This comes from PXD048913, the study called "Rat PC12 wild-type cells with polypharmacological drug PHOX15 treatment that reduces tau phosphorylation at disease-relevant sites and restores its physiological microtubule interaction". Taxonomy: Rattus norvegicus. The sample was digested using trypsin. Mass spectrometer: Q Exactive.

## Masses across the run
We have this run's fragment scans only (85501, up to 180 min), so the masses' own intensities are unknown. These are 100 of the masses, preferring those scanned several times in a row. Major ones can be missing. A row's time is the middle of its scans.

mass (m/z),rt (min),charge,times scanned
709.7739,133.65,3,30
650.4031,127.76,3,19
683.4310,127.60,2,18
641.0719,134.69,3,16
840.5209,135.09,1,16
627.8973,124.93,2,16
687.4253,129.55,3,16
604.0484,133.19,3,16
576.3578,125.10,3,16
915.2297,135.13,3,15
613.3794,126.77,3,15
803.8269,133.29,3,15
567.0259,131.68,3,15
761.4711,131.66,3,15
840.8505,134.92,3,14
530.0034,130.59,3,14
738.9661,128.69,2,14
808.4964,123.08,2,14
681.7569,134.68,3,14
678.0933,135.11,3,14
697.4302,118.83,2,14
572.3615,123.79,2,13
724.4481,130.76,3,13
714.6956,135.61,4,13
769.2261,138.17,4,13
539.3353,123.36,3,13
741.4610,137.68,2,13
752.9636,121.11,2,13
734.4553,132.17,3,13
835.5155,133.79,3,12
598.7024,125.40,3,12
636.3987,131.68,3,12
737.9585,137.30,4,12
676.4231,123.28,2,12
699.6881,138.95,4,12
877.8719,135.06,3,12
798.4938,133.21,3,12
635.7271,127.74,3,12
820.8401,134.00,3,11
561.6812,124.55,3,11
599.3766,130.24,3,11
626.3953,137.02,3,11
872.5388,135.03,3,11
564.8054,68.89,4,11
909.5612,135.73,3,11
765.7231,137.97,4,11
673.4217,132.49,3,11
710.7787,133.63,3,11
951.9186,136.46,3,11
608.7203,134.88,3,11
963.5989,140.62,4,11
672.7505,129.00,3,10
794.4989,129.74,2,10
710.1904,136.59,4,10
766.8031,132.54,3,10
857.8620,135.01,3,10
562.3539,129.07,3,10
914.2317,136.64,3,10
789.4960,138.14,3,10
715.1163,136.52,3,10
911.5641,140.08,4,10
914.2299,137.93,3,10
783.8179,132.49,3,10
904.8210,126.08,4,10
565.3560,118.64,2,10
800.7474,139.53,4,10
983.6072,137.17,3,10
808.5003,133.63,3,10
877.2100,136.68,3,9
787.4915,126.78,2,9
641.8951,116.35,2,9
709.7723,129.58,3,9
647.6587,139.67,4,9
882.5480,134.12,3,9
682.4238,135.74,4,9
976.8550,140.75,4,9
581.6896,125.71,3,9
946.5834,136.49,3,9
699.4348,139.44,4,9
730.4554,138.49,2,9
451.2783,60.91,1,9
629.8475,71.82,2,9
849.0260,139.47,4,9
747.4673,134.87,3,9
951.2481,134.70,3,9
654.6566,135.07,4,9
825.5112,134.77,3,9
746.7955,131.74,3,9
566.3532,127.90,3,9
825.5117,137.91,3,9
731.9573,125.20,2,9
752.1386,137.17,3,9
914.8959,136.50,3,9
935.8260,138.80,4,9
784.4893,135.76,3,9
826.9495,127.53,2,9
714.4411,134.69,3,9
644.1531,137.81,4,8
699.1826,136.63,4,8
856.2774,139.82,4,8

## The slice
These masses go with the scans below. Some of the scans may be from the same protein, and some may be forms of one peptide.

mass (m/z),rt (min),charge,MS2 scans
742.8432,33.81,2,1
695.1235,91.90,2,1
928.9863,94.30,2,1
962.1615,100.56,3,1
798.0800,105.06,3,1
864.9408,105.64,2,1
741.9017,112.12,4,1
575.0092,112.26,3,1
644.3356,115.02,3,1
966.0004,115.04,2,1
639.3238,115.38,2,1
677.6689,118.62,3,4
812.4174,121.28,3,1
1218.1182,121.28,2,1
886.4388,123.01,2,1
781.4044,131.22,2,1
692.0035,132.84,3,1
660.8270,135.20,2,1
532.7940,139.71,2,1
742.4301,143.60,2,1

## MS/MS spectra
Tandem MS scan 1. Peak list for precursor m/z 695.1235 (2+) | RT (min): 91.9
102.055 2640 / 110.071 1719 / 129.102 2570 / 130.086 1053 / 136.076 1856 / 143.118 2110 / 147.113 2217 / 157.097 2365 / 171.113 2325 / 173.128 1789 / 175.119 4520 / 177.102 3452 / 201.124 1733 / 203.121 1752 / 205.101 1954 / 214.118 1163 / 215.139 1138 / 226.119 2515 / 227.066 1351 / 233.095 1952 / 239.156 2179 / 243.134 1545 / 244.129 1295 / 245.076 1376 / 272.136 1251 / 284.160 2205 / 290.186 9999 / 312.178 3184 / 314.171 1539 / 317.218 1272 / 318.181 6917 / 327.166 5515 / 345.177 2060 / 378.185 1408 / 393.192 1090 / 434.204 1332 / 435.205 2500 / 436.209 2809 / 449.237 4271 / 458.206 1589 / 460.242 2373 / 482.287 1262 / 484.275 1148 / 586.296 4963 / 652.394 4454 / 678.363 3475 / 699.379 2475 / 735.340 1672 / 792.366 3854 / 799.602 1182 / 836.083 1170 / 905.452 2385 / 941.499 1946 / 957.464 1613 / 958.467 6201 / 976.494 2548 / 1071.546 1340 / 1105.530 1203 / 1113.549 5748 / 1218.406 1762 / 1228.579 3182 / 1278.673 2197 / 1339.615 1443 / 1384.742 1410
Sequences that fit: none found
A peptide near this m/z would explain some peaks: AVLEALGSC(+57.02)LNNK, 2+, precursor 694.87. Ions: y1+ 147.113, b2+ 171.113, b5+ 484.275, y6+ 735.340, y7+ 792.366, y8+ 905.452, y9+ 976.494, y10+ 1105.530

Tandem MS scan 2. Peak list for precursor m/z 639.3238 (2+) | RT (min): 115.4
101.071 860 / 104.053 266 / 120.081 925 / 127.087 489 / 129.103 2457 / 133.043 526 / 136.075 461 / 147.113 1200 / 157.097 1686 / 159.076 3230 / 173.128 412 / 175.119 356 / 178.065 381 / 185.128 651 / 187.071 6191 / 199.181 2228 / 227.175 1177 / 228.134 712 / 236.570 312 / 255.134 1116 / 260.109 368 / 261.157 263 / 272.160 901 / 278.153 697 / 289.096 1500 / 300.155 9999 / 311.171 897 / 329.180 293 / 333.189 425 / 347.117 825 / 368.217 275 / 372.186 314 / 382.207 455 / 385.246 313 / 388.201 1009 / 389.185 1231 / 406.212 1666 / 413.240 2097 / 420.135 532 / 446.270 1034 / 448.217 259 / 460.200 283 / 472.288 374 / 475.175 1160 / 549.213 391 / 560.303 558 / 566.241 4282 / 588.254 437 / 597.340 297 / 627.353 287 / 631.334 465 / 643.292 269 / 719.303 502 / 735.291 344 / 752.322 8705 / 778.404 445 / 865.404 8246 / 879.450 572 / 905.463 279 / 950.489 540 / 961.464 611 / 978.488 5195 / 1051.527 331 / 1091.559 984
Sequences that fit:
1. DALLLWC(+57.02)QMK, probability 99%
Ions assigned: {"immonium Q": 101.071, "immonium M": 104.053, "y1-H2O+": 129.103, "immonium C(cam)": 133.043, "y1+": 147.113, "a2+": 159.076, "int(AL)": 185.128, "b2+": 187.071, "int(LL-CO)": 199.181, "int(LL)": 227.175, "a3+": 272.160, "y2+": 278.153, "int(C(+57.02)Q)": 289.096, "b3+": 300.155, "int(WC(+57.02))": 347.117, "a4+": 385.246, "y3-H2O+": 388.201, "y3-NH3+": 389.185, "y3+": 406.212, "b4+": 413.240, "int(C(+57.02)QM)": 420.135, "int(LWC(+57.02))": 460.200, "int(WC(+57.02)Q)": 475.175, "y4-NH3+": 549.213, "y4+": 566.241, "y5-NH3+": 735.291, "y5+": 752.322, "y6+": 865.404, "y7-NH3+": 961.464, "y7+": 978.488}

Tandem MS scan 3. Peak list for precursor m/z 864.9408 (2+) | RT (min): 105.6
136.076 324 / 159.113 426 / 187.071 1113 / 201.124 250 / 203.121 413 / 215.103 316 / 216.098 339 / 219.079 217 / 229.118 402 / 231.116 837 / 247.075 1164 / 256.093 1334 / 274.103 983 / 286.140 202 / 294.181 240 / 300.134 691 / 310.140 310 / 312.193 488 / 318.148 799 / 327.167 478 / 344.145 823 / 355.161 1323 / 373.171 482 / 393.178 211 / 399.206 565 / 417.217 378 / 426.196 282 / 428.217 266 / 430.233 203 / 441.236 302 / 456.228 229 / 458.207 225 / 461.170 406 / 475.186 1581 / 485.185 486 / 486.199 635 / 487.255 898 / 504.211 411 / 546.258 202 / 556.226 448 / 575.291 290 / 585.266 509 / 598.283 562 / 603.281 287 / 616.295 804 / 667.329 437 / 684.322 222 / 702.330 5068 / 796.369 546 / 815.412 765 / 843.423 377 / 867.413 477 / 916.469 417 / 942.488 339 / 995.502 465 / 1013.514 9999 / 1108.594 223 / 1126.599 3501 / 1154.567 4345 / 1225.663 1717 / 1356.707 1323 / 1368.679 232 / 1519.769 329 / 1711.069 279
Sequences that fit:
1. GESVMVLPTLPEEEAK, probability 99%
Ions assigned: {"b2+": 187.071, "y2-NH3+": 201.124, "int(VM-CO)": 203.121, "int(VM)": 231.116, "b3-H2O+": 256.093, "b3+": 274.103, "int(LPT-H2O)": 294.181, "int(LPT)": 312.193, "int(SVM)": 318.148, "b4-H2O+": 355.161, "b4+": 373.171, "int(SVMV)": 417.217, "int(TLPE)": 441.236, "int(PEEE)": 485.185, "b5-H2O+": 486.199, "b5+": 504.211, "int(PEEEA)": 556.226, "b6-H2O+": 585.266, "b6+": 603.281, "int(PTLPEE)": 667.329, "y6-H2O+": 684.322, "y6+": 702.330, "y7+": 815.412, "y8+": 916.469, "y9-H2O+": 995.502, "y9+": 1013.514, "y10-H2O+": 1108.594, "y10+": 1126.599, "y11+": 1225.663, "y12+": 1356.707}

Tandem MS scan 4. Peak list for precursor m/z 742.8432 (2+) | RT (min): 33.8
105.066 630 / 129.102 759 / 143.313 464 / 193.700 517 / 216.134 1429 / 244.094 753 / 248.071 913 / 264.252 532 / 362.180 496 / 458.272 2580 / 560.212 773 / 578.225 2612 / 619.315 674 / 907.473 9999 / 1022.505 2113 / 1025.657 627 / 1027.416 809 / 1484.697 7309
Sequences that fit:
1. SC(+57.02)SKDPSGAHPSVR, probability 90%
Ions assigned: {"int(SK)": 216.134, "b2+": 248.071, "y4+": 458.272, "b5-H2O+": 560.212, "b5+": 578.225, "y12++": 619.315, "y9+": 907.473, "y10+": 1022.505, "b10+": 1027.416, "prec+": 1484.697}

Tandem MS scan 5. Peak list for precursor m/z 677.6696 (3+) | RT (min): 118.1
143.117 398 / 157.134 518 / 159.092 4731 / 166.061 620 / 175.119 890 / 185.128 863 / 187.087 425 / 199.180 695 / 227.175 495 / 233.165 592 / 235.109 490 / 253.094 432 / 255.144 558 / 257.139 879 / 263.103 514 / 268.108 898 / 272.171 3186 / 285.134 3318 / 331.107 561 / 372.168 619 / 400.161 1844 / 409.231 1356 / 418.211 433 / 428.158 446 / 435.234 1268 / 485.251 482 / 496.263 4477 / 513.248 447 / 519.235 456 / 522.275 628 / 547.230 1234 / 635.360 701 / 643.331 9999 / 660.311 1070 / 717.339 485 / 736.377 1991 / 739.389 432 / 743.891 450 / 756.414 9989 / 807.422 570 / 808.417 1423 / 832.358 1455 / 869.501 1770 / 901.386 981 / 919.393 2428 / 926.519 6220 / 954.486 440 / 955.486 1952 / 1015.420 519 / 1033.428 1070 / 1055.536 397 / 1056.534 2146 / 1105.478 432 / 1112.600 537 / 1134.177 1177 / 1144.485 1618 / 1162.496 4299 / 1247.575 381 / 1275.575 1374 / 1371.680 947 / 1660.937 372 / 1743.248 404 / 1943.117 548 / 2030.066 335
Sequences that fit:
1. FHDFLGDSWGILFSHPR, probability 99%
Ions assigned: {"immonium W": 159.092, "y1+": 175.119, "int(IL-CO)": 199.180, "int(IL)": 227.175, "int(FS)": 235.109, "int(HD)": 253.094, "y2-NH3+": 255.144, "a2+": 257.139, "int(DF)": 263.103, "y2+": 272.171, "b2+": 285.134, "a3+": 372.168, "b3+": 400.161, "y3+": 409.231, "int(LFSH)": 485.251, "y4+": 496.263, "int(HDFL)": 513.248, "a4+": 519.235, "b4+": 547.230, "y5+": 643.331, "b5+": 660.311, "b6+": 717.339, "y6-NH3+": 739.389, "y6+": 756.414, "y14-H2O++": 807.422, "b7+": 832.358, "y7+": 869.501, "b8-H2O+": 901.386, "b8+": 919.393, "y8+": 926.519, "b9+": 1105.478, "y9+": 1112.600, "b10-H2O+": 1144.485, "b10+": 1162.496, "b11+": 1275.575, "y12+": 1371.680}
Probably mixed in: ALITFAGMIPYR, 2+, precursor 676.87. Ions: b2+ 185.128, y3+ 435.234, y6+ 736.377, y8+ 954.486, y9+ 1055.536

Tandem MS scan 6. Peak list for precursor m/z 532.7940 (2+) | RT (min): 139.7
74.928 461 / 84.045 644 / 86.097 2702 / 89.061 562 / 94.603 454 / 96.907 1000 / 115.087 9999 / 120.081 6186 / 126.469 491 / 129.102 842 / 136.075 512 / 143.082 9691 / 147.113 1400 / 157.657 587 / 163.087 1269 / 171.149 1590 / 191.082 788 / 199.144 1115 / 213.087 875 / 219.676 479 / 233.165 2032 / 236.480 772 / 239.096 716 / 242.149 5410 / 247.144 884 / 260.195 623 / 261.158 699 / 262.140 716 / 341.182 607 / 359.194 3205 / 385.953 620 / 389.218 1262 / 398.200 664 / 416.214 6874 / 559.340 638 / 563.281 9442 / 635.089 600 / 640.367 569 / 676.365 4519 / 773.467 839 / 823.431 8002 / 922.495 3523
Sequences that fit:
1. (+43.01)-VVFIFGPDK, probability 85%
2. another sequence or form, probability 15%
Ions assigned: {"immonium L/I": 86.097, "a1+": 115.087, "immonium F": 120.081, "y1-H2O+": 129.102, "b1+": 143.082, "y1+": 147.113, "int(PD)": 213.087, "int(FI-CO)": 233.165, "b2+": 242.149, "int(VF)": 247.144, "int(FI)": 261.158, "y2+": 262.140, "y3-H2O+": 341.182, "y3+": 359.194, "b3+": 389.218, "y4-H2O+": 398.200, "y4+": 416.214, "y5+": 563.281, "y6+": 676.365, "y7+": 823.431, "y8+": 922.495}

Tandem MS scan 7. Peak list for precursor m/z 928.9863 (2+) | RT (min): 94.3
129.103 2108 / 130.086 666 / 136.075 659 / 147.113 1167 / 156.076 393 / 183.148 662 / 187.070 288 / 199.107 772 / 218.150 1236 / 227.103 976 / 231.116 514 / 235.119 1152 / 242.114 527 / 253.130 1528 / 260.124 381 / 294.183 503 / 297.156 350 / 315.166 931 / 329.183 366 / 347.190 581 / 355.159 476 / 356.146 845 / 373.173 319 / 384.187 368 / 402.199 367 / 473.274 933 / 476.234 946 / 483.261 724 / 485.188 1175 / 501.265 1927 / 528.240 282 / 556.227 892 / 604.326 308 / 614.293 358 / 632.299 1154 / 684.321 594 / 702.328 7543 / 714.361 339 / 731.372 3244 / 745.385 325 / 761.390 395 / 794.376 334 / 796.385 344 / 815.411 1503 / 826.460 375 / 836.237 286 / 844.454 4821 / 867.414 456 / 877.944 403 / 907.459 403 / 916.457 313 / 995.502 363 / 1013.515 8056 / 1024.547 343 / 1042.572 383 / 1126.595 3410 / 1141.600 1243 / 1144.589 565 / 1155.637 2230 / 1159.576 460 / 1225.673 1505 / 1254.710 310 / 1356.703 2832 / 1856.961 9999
Against scan 3, the neutral mass is about 128.09 Da heavier. Shared peaks include scan 3's y6+, y7+, y8+, y9+, y10+, y11+ and y12+. Moved by the same mass: that scan's b2+ to 315.166 (b3+ here), b3+ to 402.199 (b4+ here), b4+ to 501.265 (b5+ here), b5+ to 632.299 (b6+ here), b6+ to 731.372 (b7+ here).
Sequences that fit:
1. KGESVMVLPTLPEEEAK, probability 99%
Ions assigned: {"y1-H2O+": 129.103, "y1-NH3+": 130.086, "y1+": 147.113, "int(GE)": 187.070, "int(PT)": 199.107, "y2+": 218.150, "int(PE)": 227.103, "int(VM)": 231.116, "b3-H2O+": 297.156, "b3+": 315.166, "y3-H2O+": 329.183, "y3+": 347.190, "int(PEE)": 356.146, "int(GESV)": 373.173, "b4-H2O+": 384.187, "b4+": 402.199, "a5+": 473.274, "y4+": 476.234, "b5-H2O+": 483.261, "int(PEEE)": 485.188, "b5+": 501.265, "int(PEEEA)": 556.227, "y11-H2O++": 604.326, "b6-H2O+": 614.293, "b6+": 632.299, "y6-H2O+": 684.321, "y6+": 702.328, "b7+": 731.372, "y7+": 815.411, "b8-H2O+": 826.460, "b8+": 844.454, "y8+": 916.457, "y9-H2O+": 995.502, "y9+": 1013.515, "b10-H2O+": 1024.547, "b10+": 1042.572, "y10+": 1126.595, "b11+": 1155.637, "y11+": 1225.673, "y12+": 1356.703, "prec+": 1856.961}

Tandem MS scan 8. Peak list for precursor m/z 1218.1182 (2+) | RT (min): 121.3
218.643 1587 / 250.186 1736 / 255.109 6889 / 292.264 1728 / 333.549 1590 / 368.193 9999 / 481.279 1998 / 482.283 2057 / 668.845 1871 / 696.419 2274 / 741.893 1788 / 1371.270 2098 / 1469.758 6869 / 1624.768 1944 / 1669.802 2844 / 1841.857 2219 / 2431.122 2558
Sequences that fit:
1. (+43.01)-PGGLLLGDEAPNFEANTTIGHIR, probability 40%
2. another sequence or form, probability 60%
Ions assigned: {"b3+": 255.109, "b4+": 368.193, "b5+": 481.279, "y4+": 482.283, "y6+": 696.419, "y13+": 1469.758, "y15+": 1669.802, "y17+": 1841.857}

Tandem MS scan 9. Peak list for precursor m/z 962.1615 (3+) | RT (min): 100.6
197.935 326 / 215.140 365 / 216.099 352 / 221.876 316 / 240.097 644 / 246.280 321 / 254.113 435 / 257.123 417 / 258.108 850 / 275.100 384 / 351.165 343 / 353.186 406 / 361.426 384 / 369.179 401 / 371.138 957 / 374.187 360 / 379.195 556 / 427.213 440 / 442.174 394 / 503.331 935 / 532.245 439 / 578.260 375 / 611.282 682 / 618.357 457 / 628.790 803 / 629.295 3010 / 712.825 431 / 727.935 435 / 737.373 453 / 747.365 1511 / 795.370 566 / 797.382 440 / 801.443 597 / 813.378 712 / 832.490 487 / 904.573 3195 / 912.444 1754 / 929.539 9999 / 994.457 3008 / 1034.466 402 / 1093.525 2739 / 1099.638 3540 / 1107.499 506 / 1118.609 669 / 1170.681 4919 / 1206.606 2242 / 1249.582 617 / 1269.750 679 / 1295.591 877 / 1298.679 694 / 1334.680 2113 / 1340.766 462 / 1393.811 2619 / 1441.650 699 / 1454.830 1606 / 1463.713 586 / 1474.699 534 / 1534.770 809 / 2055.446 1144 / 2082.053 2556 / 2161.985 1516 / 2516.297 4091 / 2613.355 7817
Sequences that fit:
1. SSPPPSSYPSVENTGGAVAGLPLTDLSRK, probability 90%
Ions assigned: {"int(LT)": 215.140, "int(NT)": 216.099, "b3-H2O+": 254.113, "b4-H2O+": 351.165, "b4+": 369.179, "int(SPPP)": 379.195, "y4+": 503.331, "y5+": 618.357, "int(PPPSSY)": 629.295, "y7+": 832.490, "y8+": 929.539, "y10+": 1099.638, "y11+": 1170.681, "y12+": 1269.750, "y26-NH3++": 1298.679, "y15+": 1454.830, "y25+": 2516.297, "y26+": 2613.355}

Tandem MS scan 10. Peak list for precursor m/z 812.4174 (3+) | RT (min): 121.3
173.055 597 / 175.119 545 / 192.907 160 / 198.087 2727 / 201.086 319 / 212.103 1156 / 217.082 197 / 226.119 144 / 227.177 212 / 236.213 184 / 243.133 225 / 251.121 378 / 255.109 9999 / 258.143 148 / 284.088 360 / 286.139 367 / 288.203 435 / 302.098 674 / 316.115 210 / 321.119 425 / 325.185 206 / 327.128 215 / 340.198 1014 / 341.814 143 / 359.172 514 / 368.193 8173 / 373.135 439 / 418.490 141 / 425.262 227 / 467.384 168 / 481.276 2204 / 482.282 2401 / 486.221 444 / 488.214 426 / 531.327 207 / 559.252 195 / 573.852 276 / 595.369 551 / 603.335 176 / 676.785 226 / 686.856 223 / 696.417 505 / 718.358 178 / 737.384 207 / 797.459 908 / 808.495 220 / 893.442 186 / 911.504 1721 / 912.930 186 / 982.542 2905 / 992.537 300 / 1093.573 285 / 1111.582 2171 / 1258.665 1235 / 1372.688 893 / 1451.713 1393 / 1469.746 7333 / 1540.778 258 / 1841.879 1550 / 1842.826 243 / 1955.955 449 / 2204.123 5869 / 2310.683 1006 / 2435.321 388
Sequences that fit:
1. (+43.01)-PGGLLLGDEAPNFEANTTIGHIR, probability 90%
Ions assigned: {"int(GD)": 173.055, "y1+": 175.119, "b2+": 198.087, "int(EA)": 201.086, "int(PN)": 212.103, "int(LL)": 227.177, "b3+": 255.109, "int(GDE-H2O)": 284.088, "int(LGD)": 286.139, "y2+": 288.203, "int(GDE)": 302.098, "int(DEA)": 316.115, "y6-NH3++": 340.198, "int(PNF)": 359.172, "b4+": 368.193, "int(GDEA)": 373.135, "y3+": 425.262, "b5+": 481.276, "y4+": 482.282, "int(PNFE)": 488.214, "int(PNFEA)": 559.252, "y5+": 595.369, "y12++": 686.856, "y6+": 696.417, "y7+": 797.459, "y8+": 911.504, "y17-NH3++": 912.930, "y9+": 982.542, "y10-H2O+": 1093.573, "y10+": 1111.582, "y11+": 1258.665, "y12+": 1372.688, "y13+": 1469.746, "y14+": 1540.778, "y17+": 1841.879}

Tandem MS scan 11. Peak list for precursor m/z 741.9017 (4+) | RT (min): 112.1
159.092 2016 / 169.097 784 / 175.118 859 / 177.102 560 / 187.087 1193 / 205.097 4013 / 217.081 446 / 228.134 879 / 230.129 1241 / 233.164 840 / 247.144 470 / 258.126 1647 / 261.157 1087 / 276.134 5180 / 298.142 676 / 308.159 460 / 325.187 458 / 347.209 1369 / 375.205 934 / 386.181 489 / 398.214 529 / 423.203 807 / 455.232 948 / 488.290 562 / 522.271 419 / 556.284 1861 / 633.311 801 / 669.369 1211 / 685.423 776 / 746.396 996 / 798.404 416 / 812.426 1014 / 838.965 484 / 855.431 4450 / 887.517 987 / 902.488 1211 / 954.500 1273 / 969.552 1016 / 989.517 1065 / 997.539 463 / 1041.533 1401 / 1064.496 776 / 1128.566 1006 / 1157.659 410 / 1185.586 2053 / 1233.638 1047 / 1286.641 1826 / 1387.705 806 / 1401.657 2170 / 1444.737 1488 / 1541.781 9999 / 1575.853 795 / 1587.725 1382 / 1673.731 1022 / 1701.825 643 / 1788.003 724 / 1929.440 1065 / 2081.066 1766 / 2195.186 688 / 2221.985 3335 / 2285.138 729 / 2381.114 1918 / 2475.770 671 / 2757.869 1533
Sequences that fit:
1. DSGHPETLINLIVLSQHLGKPPEVTNR, probability 60%
2. another sequence or form, probability 40%
Ions assigned: {"y1+": 175.118, "y7+": 812.426, "y9+": 997.539, "b10+": 1064.496, "y14+": 1575.853, "y16+": 1788.003}
Probably mixed in: FGAVFLWDTGSSVGEITGHNK, 3+, precursor 741.37. Ions: b2+ 205.097, y2+ 261.157, b3+ 276.134, y3+ 398.214, y4+ 455.232, b5+ 522.271, y5+ 556.284, y6+ 669.369, y7+ 798.404, y8+ 855.431, y9+ 954.500, y10+ 1041.533, y11+ 1128.566, y12+ 1185.586, y14+ 1401.657, y15+ 1587.725

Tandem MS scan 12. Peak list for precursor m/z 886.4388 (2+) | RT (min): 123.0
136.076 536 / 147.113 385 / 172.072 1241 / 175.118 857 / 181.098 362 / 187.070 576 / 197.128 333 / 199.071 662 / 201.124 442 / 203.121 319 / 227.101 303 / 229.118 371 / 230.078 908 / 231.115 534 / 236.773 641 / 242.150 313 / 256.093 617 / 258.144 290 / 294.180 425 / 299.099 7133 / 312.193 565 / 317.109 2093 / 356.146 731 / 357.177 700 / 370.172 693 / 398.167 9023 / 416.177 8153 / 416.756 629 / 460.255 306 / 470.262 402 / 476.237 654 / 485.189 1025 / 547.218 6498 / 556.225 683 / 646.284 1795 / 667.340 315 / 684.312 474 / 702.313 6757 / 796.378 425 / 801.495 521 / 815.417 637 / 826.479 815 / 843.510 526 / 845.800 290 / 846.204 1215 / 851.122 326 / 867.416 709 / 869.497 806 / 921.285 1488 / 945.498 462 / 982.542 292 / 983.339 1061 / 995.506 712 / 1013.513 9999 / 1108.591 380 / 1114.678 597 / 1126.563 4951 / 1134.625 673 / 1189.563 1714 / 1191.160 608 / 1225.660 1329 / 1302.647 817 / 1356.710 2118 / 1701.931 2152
Relative to scan 3, the neutral mass is about 43.00 Da heavier. Shared peaks include scan 3's y7+, y9+, y11+ and y12+. Shifted by that mass: that scan's b4+ to 416.177, b5+ to 547.218, b6+ to 646.284.
Sequences that fit:
1. (+43.01)-GESVMVLPTLPEEEAK, probability 90%
Ions assigned: {"y1+": 147.113, "y2-NH3+": 201.124, "int(VM-CO)": 203.121, "int(PE)": 227.101, "b2+": 230.078, "int(VM)": 231.115, "int(LPT-H2O)": 294.180, "b3-H2O+": 299.099, "int(LPT)": 312.193, "b3+": 317.109, "int(PEE)": 356.146, "b4-H2O+": 398.167, "b4+": 416.177, "y4+": 476.237, "int(PEEE)": 485.189, "b5+": 547.218, "int(PEEEA)": 556.225, "b6+": 646.284, "y6-H2O+": 684.312, "y7+": 815.417, "y9-H2O+": 995.506, "y9+": 1013.513, "y10-H2O+": 1108.591, "y11+": 1225.660, "y12+": 1356.710}

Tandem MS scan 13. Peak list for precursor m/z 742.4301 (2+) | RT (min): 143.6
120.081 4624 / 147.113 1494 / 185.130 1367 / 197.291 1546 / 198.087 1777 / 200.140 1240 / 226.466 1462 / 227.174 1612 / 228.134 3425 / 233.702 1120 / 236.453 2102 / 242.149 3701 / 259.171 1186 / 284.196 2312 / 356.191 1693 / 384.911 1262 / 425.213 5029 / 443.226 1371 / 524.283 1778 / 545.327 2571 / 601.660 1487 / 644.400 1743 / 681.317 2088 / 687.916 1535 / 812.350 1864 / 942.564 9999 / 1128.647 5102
Sequences that fit:
1. (+43.01)-ALQSVGQIVGEVLK, probability 85%
2. another sequence or form, probability 15%
Ions assigned: {"y1+": 147.113, "a2+": 200.140, "b2+": 228.134, "int(LQ)": 242.149, "b3+": 356.191, "b4-H2O+": 425.213, "b4+": 443.226, "b5-H2O+": 524.283, "y5+": 545.327, "y6+": 644.400, "y9+": 942.564, "y11+": 1128.647}

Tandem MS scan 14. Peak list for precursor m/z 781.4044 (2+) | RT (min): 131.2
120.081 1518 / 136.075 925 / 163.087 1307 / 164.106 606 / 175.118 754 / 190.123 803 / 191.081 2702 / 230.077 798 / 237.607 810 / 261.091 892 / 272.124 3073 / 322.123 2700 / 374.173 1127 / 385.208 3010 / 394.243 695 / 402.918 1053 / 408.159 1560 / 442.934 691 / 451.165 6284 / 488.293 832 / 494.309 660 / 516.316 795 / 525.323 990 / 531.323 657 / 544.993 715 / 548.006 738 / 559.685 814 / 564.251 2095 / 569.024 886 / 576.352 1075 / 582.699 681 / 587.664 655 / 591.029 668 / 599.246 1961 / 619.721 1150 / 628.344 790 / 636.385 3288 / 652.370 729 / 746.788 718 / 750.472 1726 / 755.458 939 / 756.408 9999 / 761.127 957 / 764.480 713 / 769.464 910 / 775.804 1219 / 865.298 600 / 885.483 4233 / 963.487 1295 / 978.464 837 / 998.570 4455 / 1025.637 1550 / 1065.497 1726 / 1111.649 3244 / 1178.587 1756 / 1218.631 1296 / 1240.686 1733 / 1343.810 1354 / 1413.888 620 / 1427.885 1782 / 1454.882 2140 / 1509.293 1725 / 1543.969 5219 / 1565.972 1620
Sequences that fit:
1. (+43.01)-FMELLEPLNERK, probability 40%
2. another sequence or form, probability 60%
Ions assigned: {"immonium F": 120.081, "a1+": 163.087, "b1+": 191.081, "b2+": 322.123, "int(MEL)": 374.173, "b3+": 451.165, "b4+": 564.251, "y7+": 885.483, "y8+": 998.570, "y9+": 1111.649, "y10+": 1240.686}

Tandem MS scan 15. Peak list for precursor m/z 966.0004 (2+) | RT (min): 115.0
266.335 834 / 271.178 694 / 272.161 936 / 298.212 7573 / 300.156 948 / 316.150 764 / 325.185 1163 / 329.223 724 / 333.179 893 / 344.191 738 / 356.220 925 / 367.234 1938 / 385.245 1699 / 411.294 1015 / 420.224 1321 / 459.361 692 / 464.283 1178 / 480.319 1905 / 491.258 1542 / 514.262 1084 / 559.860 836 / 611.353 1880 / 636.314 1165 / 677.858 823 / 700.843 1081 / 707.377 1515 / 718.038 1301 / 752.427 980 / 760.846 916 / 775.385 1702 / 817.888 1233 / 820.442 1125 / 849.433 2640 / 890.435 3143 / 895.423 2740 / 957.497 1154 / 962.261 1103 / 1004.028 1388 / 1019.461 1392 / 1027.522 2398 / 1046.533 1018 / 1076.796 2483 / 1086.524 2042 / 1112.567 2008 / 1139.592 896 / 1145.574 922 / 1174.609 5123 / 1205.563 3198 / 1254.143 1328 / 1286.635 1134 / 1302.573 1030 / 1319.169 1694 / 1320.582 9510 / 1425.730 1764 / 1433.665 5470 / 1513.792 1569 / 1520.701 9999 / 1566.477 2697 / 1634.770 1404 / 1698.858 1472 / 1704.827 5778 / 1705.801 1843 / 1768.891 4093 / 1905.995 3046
Sequences that fit:
1. LIALSIDSVEDHFAWSK, probability 99%
Ions assigned: {"int(ALS)": 272.161, "b3+": 298.212, "int(SID)": 316.150, "int(IALS)": 385.245, "b4+": 411.294, "y3+": 420.224, "b5-H2O+": 480.319, "y4+": 491.258, "y13++": 760.846, "y6+": 775.385, "b15++": 849.433, "prec-NH3++": 957.497, "y8+": 1019.461, "y10+": 1205.563, "y11-H2O+": 1302.573, "y11+": 1320.582, "y12+": 1433.665, "y13+": 1520.701, "y15+": 1704.827}

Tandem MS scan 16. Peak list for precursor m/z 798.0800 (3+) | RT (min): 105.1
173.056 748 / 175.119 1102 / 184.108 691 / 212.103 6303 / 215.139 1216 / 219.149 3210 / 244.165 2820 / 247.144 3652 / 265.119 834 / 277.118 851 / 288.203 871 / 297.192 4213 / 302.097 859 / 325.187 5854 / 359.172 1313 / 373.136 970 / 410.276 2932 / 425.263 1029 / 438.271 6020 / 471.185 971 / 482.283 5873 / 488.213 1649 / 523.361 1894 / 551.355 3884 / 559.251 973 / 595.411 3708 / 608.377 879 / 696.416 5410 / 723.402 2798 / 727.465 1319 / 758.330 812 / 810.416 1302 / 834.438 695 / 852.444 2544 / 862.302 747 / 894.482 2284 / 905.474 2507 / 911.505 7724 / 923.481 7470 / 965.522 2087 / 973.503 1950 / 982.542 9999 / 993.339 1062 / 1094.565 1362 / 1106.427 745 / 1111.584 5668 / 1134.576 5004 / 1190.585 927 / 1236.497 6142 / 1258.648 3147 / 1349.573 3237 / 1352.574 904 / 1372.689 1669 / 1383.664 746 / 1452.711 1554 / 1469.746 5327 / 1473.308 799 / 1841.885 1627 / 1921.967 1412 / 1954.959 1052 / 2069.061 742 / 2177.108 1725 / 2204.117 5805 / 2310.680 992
Relative to scan 10, this peptide measures about 43.01 Da lighter. The peaks in common include that scan's y6+, y8+, y9+, y10+, y11+, y12+, y13+ and y17+. Shifted by that mass: that scan's b3+ to 212.103, b4+ to 325.187, b5+ to 438.271.
Sequences that fit:
1. PGGLLLGDEAPNFEANTTIGHIR, probability 99%
Ions assigned: {"int(GD)": 173.056, "y1+": 175.119, "a3+": 184.108, "b3+": 212.103, "int(TI)": 215.139, "int(FE)": 277.118, "y2+": 288.203, "a4+": 297.192, "int(GDE)": 302.097, "b4+": 325.187, "int(PNF)": 359.172, "int(GDEA)": 373.136, "a5+": 410.276, "y3+": 425.263, "b5+": 438.271, "y4+": 482.283, "int(PNFE)": 488.213, "a6+": 523.361, "b6+": 551.355, "int(PNFEA)": 559.251, "b7+": 608.377, "y6+": 696.416, "b8+": 723.402, "b9-H2O+": 834.438, "b9+": 852.444, "y8-NH3+": 894.482, "b10-H2O+": 905.474, "y8+": 911.505, "b10+": 923.481, "y9-NH3+": 965.522, "y9+": 982.542, "y10-NH3+": 1094.565, "y10+": 1111.584, "b12+": 1134.576, "y11+": 1258.648, "y12+": 1372.689, "y13-NH3+": 1452.711, "y13+": 1469.746, "y17+": 1841.885, "y18+": 1954.959}

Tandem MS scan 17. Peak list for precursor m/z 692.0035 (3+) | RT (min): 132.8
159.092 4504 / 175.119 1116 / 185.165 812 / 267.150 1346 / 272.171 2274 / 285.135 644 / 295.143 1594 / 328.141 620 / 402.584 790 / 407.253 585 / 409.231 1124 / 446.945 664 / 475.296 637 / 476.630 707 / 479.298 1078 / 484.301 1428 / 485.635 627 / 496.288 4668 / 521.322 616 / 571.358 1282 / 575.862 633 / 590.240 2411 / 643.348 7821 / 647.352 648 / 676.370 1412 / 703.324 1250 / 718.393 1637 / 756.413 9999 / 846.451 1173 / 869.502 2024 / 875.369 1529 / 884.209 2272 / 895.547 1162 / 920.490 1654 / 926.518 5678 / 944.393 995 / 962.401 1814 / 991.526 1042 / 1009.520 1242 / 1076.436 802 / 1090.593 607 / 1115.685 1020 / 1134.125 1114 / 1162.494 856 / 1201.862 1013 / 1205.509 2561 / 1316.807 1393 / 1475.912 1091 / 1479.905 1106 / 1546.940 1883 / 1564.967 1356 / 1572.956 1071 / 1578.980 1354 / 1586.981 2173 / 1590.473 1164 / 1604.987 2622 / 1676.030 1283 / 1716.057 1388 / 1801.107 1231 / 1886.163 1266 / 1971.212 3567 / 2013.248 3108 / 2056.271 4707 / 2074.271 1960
Relative to scan 5, the neutral mass is about 43.00 Da heavier. Shared peaks include scan 5's y1+, y2+, y3+, y6+, y7+ and y8+. Shifted by that mass: scan 5's b2+ to 328.141, b4+ to 590.240, b5+ to 703.324, b7+ to 875.369, b8+ to 962.401.
Sequences that fit:
1. (+43.01)-FHDFLGDSWGILFSHPR, probability 60%
2. another sequence or form, probability 40%
Ions assigned: {"immonium W": 159.092, "y1+": 175.119, "y2+": 272.171, "b2+": 328.141, "y3+": 409.231, "b4+": 590.240, "b5+": 703.324, "y6+": 756.413, "y7+": 869.502, "b7+": 875.369, "y8+": 926.518, "b8-H2O+": 944.393, "b8+": 962.401, "b10+": 1205.509}

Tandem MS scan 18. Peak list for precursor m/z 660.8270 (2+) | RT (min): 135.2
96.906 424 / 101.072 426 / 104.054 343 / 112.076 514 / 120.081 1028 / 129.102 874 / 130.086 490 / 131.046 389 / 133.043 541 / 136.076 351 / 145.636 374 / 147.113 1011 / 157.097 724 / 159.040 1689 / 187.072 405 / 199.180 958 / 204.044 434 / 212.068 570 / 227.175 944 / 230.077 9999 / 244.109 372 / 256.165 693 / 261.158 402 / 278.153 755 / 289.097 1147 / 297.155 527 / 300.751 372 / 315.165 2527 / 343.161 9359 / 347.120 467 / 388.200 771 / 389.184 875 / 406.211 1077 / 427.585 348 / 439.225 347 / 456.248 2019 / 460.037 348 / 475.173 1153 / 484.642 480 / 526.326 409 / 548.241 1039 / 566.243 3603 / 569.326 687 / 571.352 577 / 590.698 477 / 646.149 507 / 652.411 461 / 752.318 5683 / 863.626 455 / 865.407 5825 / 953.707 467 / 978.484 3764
Against scan 2, this peptide measures about 43.01 Da heavier. Shared peaks include scan 2's y1+, y2+, y3+, y4+, y5+, y6+ and y7+. Shifted by that mass: that scan's b2+ to 230.077, b3+ to 343.161, b4+ to 456.248.
Sequences that fit:
1. (+43.01)-DALLLWC(+57.02)QMK, probability 90%
Ions assigned: {"immonium Q": 101.072, "immonium M": 104.054, "y1-H2O+": 129.102, "y1-NH3+": 130.086, "a1+": 131.046, "immonium C(cam)": 133.043, "y1+": 147.113, "b1+": 159.040, "int(LL-CO)": 199.180, "b2-H2O+": 212.068, "int(LL)": 227.175, "b2+": 230.077, "y2+": 278.153, "int(C(+57.02)Q)": 289.097, "a3+": 315.165, "b3+": 343.161, "int(WC(+57.02))": 347.120, "y3-H2O+": 388.200, "y3-NH3+": 389.184, "y3+": 406.211, "b4+": 456.248, "int(WC(+57.02)Q)": 475.173, "y4+": 566.243, "b5+": 569.326, "y5+": 752.318, "y6+": 865.407, "y7+": 978.484}

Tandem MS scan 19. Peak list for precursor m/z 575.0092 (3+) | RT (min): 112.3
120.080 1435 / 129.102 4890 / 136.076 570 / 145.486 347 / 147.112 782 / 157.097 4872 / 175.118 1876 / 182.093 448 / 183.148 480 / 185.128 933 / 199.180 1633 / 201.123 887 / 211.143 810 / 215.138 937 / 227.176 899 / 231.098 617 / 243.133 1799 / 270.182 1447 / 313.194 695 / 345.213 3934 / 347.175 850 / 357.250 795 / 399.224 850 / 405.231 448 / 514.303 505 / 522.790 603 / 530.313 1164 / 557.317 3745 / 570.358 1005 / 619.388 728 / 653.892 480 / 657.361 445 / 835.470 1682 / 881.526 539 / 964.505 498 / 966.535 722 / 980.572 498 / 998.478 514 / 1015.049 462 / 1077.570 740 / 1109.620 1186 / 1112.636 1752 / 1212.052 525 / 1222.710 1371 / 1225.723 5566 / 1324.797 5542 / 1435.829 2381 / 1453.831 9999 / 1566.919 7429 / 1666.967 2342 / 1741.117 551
Sequences that fit:
1. (+43.01)-LLEVLSGERLPKPTK, probability 85%
2. another sequence or form, probability 15%
Ions assigned: {"a1+": 129.102, "y1+": 147.112, "b1+": 157.097, "int(LP-CO)": 183.148, "int(LS)": 201.123, "int(LP)": 211.143, "int(LE-CO)": 215.138, "int(LE)": 243.133, "b2+": 270.182, "y3+": 345.213, "b3+": 399.224, "y5+": 570.358, "y12-H2O++": 653.892, "y10+": 1112.636, "y11+": 1225.723, "y12+": 1324.797, "y13-H2O+": 1435.829, "y13+": 1453.831, "y14+": 1566.919}

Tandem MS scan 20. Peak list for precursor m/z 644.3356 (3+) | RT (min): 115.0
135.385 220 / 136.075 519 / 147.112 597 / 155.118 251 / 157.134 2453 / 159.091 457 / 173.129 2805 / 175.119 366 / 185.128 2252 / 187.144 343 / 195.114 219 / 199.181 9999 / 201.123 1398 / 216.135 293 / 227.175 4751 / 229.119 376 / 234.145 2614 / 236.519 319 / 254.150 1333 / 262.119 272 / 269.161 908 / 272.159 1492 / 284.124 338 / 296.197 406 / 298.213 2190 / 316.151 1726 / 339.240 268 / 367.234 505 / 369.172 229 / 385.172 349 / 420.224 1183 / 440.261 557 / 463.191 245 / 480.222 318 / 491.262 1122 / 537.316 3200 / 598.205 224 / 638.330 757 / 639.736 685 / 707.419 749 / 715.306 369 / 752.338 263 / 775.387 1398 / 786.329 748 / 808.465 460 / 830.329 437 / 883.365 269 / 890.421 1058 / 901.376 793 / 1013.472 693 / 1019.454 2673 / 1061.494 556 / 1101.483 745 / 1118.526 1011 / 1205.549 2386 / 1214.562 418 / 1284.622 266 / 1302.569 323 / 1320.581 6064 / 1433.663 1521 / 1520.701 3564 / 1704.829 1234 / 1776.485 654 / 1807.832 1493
The same neutral mass as scan 15, in a different charge state and at about the same time. The peaks in common include that scan's y4+, y6+, y8+, y10+, y11+, y12+, y13+ and y15+.
Sequences that fit:
1. LIALSIDSVEDHFAWSK, probability 99%
Ions assigned: {"y1+": 147.112, "int(IA-CO)": 157.134, "immonium W": 159.091, "int(LS-CO)": 173.129, "int(IA)": 185.128, "a2+": 199.181, "int(LS)": 201.123, "y2-H2O+": 216.135, "b2+": 227.175, "int(ID)": 229.119, "y2+": 234.145, "int(ALS-H2O)": 254.150, "int(ALS)": 272.159, "b3+": 298.213, "int(SID)": 316.151, "y3+": 420.224, "y4+": 491.262, "y5+": 638.330, "y13-NH3++": 752.338, "y6+": 775.387, "y7+": 890.421, "y8+": 1019.454, "y9+": 1118.526, "y10+": 1205.549, "y11-H2O+": 1302.569, "y11+": 1320.581, "y12+": 1433.663, "y13+": 1520.701, "y15+": 1704.829}

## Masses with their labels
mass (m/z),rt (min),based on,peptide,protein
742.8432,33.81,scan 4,SC(+57.02)SKDPSGAHPSVR,Khdrbs1
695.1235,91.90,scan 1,not assigned,-
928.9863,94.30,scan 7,KGESVMVLPTLPEEEAK,Prdx6
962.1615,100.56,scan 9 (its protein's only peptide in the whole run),SSPPPSSYPSVENTGGAVAGLPLTDLSRK,Ndufv3 (rests on one peptide)
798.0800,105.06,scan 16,PGGLLLGDEAPNFEANTTIGHIR,Prdx6
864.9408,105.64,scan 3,GESVMVLPTLPEEEAK,Prdx6
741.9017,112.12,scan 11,DSGHPETLINLIVLSQHLGKPPEVTNR (uncertain),"Cope, if the peptide is right"
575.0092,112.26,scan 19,(+43.01)-LLEVLSGERLPKPTK,Sptbn1
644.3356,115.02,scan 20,LIALSIDSVEDHFAWSK,Prdx6
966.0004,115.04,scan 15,LIALSIDSVEDHFAWSK,Prdx6
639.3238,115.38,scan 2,DALLLWC(+57.02)QMK,Sptbn1
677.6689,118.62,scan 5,FHDFLGDSWGILFSHPR,Prdx6
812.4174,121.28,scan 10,(+43.01)-PGGLLLGDEAPNFEANTTIGHIR,Prdx6
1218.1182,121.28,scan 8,(+43.01)-PGGLLLGDEAPNFEANTTIGHIR (only a guess),"Prdx6, if the peptide is right"
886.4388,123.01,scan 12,(+43.01)-GESVMVLPTLPEEEAK,Prdx6
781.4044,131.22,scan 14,(+43.01)-FMELLEPLNERK (only a guess),"Sptbn1, if the peptide is right"
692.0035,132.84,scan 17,(+43.01)-FHDFLGDSWGILFSHPR (uncertain),"Prdx6, if the peptide is right"
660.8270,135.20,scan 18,(+43.01)-DALLLWC(+57.02)QMK,Sptbn1
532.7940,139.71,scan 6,(+43.01)-VVFIFGPDK,Prdx6
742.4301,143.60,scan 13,(+43.01)-ALQSVGQIVGEVLK,Psmc6

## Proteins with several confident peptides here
- Scans 2, 18 and 19: 2 peptides of Spectrin beta chain (Sptbn1, A6JQC5). These scans cover residues 91-105 and 177-186 of its 2363 residues. Scan 14 may belong here too.
- Scans 3, 5, 6, 7, 10, 12, 15, 16 and 20: 6 peptides of Peroxiredoxin-6 (Prdx6, O35244). These scans cover residues 2-41, 68-84, 133-141 and 183-199 of its 224 residues. Scans 8 and 17 may belong here too.